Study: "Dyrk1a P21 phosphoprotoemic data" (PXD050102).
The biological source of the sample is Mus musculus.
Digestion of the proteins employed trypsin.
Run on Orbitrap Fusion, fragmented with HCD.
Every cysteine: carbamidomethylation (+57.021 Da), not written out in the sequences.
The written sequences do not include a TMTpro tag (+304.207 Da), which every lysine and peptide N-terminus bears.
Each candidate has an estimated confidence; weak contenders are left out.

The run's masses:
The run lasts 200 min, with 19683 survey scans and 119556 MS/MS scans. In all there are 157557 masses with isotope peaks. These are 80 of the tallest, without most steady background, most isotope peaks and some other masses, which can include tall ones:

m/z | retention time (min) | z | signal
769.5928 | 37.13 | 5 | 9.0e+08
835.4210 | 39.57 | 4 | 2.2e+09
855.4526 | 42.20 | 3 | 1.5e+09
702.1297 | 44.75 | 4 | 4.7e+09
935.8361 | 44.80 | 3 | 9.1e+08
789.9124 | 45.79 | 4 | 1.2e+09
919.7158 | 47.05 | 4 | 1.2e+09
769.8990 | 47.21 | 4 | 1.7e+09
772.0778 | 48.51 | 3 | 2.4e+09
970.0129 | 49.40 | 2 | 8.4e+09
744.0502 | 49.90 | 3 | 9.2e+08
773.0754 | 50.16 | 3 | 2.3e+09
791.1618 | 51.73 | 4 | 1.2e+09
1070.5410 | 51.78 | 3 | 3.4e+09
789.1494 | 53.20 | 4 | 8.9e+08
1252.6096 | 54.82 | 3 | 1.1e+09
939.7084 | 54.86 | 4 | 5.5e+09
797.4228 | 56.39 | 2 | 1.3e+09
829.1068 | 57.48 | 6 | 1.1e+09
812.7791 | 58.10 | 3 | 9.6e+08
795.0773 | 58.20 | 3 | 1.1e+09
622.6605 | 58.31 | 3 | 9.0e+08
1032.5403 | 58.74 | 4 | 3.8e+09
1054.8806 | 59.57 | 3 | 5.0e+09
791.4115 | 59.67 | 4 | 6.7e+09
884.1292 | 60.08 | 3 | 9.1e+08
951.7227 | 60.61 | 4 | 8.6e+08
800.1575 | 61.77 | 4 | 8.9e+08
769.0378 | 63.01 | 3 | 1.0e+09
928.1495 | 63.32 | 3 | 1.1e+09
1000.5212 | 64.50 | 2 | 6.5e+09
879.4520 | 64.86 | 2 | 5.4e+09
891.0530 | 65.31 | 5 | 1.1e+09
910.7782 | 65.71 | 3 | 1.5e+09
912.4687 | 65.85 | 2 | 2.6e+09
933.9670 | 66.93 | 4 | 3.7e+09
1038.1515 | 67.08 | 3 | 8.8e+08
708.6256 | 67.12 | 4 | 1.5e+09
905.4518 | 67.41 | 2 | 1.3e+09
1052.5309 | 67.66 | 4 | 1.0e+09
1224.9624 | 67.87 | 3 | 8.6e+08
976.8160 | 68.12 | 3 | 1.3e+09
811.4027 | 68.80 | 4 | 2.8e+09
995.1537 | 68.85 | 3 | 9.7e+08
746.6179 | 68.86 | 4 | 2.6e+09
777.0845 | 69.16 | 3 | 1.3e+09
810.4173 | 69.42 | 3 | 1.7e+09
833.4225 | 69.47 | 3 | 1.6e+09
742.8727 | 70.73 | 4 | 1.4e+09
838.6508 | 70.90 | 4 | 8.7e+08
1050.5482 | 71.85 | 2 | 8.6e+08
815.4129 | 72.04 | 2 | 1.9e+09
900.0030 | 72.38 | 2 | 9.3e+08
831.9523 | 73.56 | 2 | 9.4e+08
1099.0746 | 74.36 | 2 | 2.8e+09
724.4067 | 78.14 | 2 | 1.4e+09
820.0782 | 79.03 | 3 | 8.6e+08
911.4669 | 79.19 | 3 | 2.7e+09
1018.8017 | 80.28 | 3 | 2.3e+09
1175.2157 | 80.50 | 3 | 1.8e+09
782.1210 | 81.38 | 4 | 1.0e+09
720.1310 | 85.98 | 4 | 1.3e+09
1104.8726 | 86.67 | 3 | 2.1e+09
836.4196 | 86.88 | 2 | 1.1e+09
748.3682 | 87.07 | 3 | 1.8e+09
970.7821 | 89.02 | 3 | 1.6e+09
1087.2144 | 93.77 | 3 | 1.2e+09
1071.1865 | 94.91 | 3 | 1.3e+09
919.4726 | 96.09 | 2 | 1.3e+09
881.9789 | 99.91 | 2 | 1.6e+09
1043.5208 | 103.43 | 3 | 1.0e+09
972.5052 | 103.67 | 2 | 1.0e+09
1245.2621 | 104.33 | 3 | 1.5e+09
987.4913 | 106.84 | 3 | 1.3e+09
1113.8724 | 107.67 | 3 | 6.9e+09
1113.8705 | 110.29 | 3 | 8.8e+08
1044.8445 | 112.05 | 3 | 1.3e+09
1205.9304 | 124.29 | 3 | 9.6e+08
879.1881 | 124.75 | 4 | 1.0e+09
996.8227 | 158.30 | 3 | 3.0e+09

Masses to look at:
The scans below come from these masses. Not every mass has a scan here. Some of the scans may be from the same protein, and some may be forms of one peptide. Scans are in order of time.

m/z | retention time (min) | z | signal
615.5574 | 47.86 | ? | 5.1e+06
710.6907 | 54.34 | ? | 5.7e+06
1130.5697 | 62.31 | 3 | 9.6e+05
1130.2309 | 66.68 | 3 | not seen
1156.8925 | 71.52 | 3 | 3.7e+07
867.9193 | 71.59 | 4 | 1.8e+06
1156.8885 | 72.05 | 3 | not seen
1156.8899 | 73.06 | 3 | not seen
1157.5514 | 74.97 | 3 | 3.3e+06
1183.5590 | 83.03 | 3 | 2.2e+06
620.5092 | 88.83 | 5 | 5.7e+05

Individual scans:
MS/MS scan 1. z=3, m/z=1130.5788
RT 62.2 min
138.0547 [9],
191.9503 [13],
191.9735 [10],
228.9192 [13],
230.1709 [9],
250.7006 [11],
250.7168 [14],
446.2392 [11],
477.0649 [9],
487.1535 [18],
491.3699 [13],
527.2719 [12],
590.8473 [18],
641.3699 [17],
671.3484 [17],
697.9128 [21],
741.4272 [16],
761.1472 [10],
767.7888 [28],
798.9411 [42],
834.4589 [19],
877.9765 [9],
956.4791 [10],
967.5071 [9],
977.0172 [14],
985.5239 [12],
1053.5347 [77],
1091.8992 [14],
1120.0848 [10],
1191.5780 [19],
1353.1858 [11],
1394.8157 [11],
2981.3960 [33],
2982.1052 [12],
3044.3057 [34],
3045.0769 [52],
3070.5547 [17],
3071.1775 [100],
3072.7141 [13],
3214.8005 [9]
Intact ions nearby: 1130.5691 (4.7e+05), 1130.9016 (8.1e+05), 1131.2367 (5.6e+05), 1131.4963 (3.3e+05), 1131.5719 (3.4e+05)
Annotation: y4 at 446.24; y6 at 671.35; y9 at 956.48; y10 at 1053.53; y10^2+ at 527.27; b5^2+ at 590.85; b6^2+ at 641.37; b7 at 1394.82; b7^2+ at 697.91; b8^2+ at 741.43; b9^2+ at 798.94; b10^2+ at 834.46; b16-98^2+ at 1120.08
ID: KQAEDTISN(deam)AS(ph)SQLSSPPTSPQSSPR - likely, 75% or KQAEDTISNASSQLSS(ph)PPTSPQSSPR isolated at M+1 - long shot, 15% or none of these - long shot, 10%

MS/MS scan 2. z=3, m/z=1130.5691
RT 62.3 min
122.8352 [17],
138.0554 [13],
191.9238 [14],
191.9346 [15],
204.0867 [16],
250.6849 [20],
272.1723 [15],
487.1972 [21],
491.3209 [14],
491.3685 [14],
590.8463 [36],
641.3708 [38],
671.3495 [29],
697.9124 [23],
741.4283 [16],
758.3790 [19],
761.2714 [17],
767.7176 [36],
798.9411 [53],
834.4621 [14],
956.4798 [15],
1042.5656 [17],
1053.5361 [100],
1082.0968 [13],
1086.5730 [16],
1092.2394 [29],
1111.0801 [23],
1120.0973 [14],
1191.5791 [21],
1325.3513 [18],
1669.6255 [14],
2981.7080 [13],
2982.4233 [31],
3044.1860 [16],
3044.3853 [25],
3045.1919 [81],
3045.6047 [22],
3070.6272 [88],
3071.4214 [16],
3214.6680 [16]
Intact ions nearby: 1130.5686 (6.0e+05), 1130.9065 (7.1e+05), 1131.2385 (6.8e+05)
Annotation: y2 at 272.17; y6 at 671.35; y7 at 758.38; y9 at 956.48; y10 at 1053.54; b5^2+ at 590.85; b6^2+ at 641.37; b7^2+ at 697.91; b8^2+ at 741.43; b9^2+ at 798.94; b10^2+ at 834.46; b16-98^2+ at 1120.10
ID: KQAEDTISN(deam)AS(ph)SQLSSPPTSPQSSPR - likely, 80% or KQAEDTISNASSQLSS(ph)PPTSPQSSPR isolated at M+1 - long shot, 5% or none of these - long shot, 15%

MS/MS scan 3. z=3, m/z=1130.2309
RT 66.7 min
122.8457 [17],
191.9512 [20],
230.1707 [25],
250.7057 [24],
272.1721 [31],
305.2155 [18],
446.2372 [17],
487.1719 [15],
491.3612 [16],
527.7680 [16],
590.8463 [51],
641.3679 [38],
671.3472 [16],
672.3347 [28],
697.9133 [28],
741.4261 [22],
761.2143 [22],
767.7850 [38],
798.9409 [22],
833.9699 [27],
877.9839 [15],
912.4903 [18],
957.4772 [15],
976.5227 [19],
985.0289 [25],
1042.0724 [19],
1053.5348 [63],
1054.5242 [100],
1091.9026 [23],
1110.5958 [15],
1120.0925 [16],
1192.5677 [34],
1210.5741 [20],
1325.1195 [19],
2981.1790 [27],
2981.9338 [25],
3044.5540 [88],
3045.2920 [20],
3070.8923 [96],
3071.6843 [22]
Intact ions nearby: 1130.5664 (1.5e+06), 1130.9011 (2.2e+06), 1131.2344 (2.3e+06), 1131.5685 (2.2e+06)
Annotation: y2 at 272.17; y4 at 446.24; y6 at 671.35; y10 at 1053.53; b5^2+ at 590.85; b6^2+ at 641.37; b7^2+ at 697.91; b8^2+ at 741.43; b10^2+ at 833.97; b13^2+ at 985.03; b12-17^2+ at 912.49; b13-17^2+ at 976.52; intact tag at 305.22
ID: KQAEDTISNASSQLSS(ph)PPTSPQSSPR - likely, 75% or KQAEDTISNASSQLS(ph)SPPTSPQSSPR - long shot, 10% or none of these - long shot, 15%
Localization is not certain.

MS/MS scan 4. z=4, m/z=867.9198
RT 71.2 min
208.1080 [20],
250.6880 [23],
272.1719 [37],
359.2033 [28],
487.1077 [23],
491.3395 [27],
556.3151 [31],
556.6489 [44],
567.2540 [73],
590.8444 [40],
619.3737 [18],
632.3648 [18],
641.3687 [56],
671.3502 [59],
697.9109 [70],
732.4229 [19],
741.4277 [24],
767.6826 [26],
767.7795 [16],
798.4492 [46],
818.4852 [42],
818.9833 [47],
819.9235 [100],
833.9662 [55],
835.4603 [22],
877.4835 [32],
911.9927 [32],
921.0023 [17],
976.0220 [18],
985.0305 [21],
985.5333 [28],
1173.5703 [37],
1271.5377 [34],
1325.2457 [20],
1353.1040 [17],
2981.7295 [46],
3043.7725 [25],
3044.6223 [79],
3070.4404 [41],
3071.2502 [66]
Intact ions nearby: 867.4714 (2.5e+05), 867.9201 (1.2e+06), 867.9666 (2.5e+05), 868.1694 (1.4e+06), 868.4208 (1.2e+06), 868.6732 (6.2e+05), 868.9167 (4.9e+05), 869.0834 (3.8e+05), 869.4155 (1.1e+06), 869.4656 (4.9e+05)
Annotation: y2 at 272.17; y3 at 359.20; y6 at 671.35; y10^2+ at 567.25; b5^2+ at 590.84; b6^2+ at 641.37; b7^2+ at 697.91; b8^2+ at 741.43; b9^2+ at 798.45; b10^2+ at 833.97; b11^2+ at 877.48; b12^2+ at 921.00; b13^2+ at 985.03; b6-18^2+ at 632.36; b8-18^2+ at 732.42; b12-18^2+ at 911.99; b13-18^2+ at 976.02; b13^2+ isotope at 985.53
ID: KQAEDTISNASSQLSS(ph)PPTS(ph)PQSSPR - likely, 65% or KQAEDTISNASSQLS(ph)SPPTS(ph)PQSSPR - long shot, 15% or KQAEDTISNASSQLSS(ph)PPT(ph)SPQSSPR - long shot, 10%
Localization is not certain.

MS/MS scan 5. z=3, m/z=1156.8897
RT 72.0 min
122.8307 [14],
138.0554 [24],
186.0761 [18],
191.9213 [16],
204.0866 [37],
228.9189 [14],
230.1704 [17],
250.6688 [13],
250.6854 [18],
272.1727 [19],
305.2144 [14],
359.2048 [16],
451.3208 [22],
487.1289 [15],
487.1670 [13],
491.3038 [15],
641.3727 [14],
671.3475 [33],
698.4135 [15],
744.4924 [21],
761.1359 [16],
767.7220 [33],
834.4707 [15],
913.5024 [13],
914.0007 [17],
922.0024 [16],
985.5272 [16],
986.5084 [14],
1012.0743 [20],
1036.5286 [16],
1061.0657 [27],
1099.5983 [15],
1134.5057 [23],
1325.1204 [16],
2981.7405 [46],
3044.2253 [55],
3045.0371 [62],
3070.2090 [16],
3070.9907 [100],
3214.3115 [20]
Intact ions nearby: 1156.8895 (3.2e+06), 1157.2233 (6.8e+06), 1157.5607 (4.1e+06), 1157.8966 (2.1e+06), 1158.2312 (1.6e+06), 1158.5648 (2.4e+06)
Annotation: y2 at 272.17; y3 at 359.20; y6 at 671.35; b6^2+ at 641.37; intact tag at 305.21
ID: KQAEDTISNASSQLSS(ph)PPTS(ph)PQSSPR - long shot, 15% or KQAEDTISNASSQLS(ph)SPPTS(ph)PQSSPR - long shot, 5% or KQAEDTIS(ph)NASSQLSSPPTS(ph)PQSSPR - long shot, 5% or none of these - likely, 75%
Localization is not certain.

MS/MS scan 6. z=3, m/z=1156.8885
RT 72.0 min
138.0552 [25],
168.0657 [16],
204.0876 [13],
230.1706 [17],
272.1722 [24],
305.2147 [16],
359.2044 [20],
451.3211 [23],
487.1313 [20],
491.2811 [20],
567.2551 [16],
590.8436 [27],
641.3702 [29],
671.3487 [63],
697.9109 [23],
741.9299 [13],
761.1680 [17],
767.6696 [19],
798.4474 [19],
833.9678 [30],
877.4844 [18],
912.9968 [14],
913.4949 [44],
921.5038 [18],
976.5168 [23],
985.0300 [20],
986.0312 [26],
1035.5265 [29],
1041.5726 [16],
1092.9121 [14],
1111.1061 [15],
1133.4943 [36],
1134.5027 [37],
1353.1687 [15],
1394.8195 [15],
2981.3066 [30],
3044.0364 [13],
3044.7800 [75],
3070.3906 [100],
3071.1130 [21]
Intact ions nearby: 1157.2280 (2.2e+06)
Annotation: y2 at 272.17; y3 at 359.20; y6 at 671.35; y10 at 1133.49; y10^2+ at 567.26; b5^2+ at 590.84; b6^2+ at 641.37; b7 at 1394.82; b7^2+ at 697.91; b9^2+ at 798.45; b10^2+ at 833.97; b11^2+ at 877.48; b13^2+ at 985.03; b14^2+ at 1041.57; y10-98 at 1035.53; b13-17^2+ at 976.52; intact tag at 305.21; y10 isotope at 1134.50
ID: KQAEDTISNASSQLSS(ph)PPTS(ph)PQSSPR - likely, 80% or KQAEDTISNASSQLSS(ph)PPT(ph)SPQSSPR - long shot, 5% or none of these - long shot, 15%
Localization is not certain.

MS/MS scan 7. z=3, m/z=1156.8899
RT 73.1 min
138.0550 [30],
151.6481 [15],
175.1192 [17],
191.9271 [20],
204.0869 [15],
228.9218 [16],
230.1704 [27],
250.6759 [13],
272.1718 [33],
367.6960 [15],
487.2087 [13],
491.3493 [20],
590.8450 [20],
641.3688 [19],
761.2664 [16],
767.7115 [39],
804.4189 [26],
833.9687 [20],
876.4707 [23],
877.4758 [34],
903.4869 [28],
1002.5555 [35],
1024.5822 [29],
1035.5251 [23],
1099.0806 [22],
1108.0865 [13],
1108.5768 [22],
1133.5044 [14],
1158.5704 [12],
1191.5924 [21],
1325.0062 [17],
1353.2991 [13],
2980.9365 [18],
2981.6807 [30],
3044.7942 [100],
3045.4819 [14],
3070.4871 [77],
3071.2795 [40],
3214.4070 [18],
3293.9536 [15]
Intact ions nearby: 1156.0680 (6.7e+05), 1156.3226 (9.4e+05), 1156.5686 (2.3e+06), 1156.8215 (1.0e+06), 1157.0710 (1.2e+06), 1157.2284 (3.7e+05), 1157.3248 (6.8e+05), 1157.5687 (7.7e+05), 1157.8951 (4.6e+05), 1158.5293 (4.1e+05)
Annotation: y1 at 175.12; y2 at 272.17; y10 at 1133.50; b5^2+ at 590.85; b6^2+ at 641.37; b10^2+ at 833.97; b11^2+ at 877.48; y10-98 at 1035.53
ID: KQAEDTISNASSQLSS(ph)PPTSPQSS(ph)PR - long shot, 30% or KQAEDTISNASSQLSS(ph)PPTS(ph)PQSSPR - long shot, 25% or KQAEDTISNASSQLSS(ph)PPTSPQS(ph)SPR - long shot, 10% or KQAEDTISNASSQLS(ph)SPPTSPQSS(ph)PR - long shot, 5% or none of these - long shot, 30%
Localization is not certain.

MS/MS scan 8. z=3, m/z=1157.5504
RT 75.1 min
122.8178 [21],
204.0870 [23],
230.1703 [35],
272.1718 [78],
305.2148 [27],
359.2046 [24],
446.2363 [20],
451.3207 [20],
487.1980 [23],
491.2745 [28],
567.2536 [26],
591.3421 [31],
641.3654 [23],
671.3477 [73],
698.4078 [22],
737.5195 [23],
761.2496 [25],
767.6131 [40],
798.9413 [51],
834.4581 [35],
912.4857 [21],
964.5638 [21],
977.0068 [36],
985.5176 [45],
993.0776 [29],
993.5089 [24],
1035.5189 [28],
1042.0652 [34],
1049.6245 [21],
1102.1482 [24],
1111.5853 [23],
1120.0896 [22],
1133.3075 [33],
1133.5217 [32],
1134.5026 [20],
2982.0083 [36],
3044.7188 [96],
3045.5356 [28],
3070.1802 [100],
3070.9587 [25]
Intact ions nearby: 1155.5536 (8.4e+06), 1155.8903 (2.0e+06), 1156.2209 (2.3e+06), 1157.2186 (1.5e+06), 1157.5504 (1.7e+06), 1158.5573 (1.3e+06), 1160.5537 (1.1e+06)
Annotation: y2 at 272.17; y3 at 359.20; y4 at 446.24; y6 at 671.35; y10^2+ at 567.25; b1 at 737.52; b5^2+ at 591.34; b7^2+ at 698.41; b9^2+ at 798.94; b10^2+ at 834.46; y10-98 at 1035.52; b12-98^2+ at 912.49; b16-98^2+ at 1120.09; intact tag at 305.21
ID: KQ(deam)AEDTISNAS(ph)SQLSSPPT(ph)SPQSSPR isolated at M+1 - toss-up, 50% or KQAEDTISN(deam)AS(ph)SQLSSPPT(ph)SPQSSPR isolated at M+1 - long shot, 35%

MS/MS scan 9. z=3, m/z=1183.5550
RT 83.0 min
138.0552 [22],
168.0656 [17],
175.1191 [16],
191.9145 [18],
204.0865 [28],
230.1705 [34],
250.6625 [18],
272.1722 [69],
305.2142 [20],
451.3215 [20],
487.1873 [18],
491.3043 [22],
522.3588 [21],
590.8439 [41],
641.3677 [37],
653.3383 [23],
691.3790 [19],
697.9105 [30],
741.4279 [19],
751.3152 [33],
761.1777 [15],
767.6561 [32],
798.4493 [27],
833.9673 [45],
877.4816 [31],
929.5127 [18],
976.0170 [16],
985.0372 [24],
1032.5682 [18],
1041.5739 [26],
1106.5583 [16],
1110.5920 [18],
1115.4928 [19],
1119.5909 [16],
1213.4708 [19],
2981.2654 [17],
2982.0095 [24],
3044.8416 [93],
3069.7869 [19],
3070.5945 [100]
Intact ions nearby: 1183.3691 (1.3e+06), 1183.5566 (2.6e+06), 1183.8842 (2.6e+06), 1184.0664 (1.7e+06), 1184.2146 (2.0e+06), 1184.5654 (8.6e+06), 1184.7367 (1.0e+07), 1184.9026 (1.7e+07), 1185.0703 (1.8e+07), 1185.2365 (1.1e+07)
Annotation: y1 at 175.12; y2 at 272.17; y6 at 751.32; y10 at 1213.47; b5^2+ at 590.84; b6^2+ at 641.37; b7^2+ at 697.91; b8^2+ at 741.43; b9^2+ at 798.45; b10^2+ at 833.97; b11^2+ at 877.48; b13^2+ at 985.04; b14^2+ at 1041.57; y6-98 at 653.34; y10-98 at 1115.49; b13-18^2+ at 976.02; b14-18^2+ at 1032.57; b16-98^2+ at 1119.59; intact tag at 305.21
ID: KQAEDTISNASSQLSS(ph)PPTS(ph)PQSS(ph)PR - likely, 75% or KQAEDTISNASSQLSS(ph)PPTS(ph)PQS(ph)SPR - long shot, 10% or none of these - long shot, 15%
Localization is not certain.

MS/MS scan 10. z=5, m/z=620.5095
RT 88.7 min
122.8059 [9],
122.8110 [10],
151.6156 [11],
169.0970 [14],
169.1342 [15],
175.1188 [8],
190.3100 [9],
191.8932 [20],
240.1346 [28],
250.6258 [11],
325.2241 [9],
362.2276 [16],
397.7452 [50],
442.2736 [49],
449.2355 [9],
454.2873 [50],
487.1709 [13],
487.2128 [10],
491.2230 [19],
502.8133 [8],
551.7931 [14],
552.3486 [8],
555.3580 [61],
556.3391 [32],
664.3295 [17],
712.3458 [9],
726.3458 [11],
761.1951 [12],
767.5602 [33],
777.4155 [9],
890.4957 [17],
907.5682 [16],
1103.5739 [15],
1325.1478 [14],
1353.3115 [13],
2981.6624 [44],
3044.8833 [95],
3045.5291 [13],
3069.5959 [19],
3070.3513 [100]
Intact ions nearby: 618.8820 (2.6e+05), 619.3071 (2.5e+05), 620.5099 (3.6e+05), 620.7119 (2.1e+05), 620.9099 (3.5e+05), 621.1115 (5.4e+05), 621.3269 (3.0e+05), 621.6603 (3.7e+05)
Annotation: y1 at 175.12; y3 at 449.24; y5 at 664.33; y6 at 777.42; y7 at 890.50; y9^2+ at 551.79; b1 at 442.27; b2 at 555.36; b4^2+ at 362.23; b5^2+ at 397.75; b6 at 907.57; b6^2+ at 454.29; b7^2+ at 502.81; b8^2+ at 552.35; PAA internal at 240.13
ID: HIPAALPVS(ph)GTLS(ph)SSNPDLLQSHHR - long shot, 15% or HIPAALPVS(ph)GTLSS(ph)SNPDLLQSHHR - long shot, 15% or HIPAALPVS(ph)GTLSSS(ph)NPDLLQSHHR - long shot, 10% or HIPAALPVSGTLS(ph)S(ph)SNPDLLQSHHR - long shot, 10% or none of these - toss-up, 50%
Localization is not certain.

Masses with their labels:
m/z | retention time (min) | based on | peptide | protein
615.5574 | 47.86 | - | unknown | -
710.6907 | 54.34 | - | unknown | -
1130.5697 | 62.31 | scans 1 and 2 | KQAEDTISN(deam)AS(ph)SQLSSPPTSPQSSPR (modification uncertain) | Rapgef2
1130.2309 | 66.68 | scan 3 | KQAEDTISNASSQLSS(ph)PPTSPQSSPR (site uncertain) | Rapgef2
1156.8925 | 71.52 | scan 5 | KQAEDTISNASSQLSS(ph)PPTS(ph)PQSSPR (only a guess) | Rapgef2, if the peptide is right
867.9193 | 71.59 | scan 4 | KQAEDTISNASSQLSS(ph)PPTS(ph)PQSSPR (site uncertain) | Rapgef2
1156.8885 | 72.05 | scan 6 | KQAEDTISNASSQLSS(ph)PPTS(ph)PQSSPR (site uncertain) | Rapgef2
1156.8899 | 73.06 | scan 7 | KQAEDTISNASSQLSS(ph)PPTSPQSS(ph)PR (only a guess) | Rapgef2, if the peptide is right
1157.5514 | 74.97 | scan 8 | KQ(deam)AEDTISNAS(ph)SQLSSPPT(ph)SPQSSPR isolated at M+1 (uncertain) | Rapgef2
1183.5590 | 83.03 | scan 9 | KQAEDTISNASSQLSS(ph)PPTS(ph)PQSS(ph)PR (site uncertain) | Rapgef2
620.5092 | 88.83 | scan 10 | HIPAALPVS(ph)GTLS(ph)SSNPDLLQSHHR (only a guess) | Rapgef2, if the peptide is right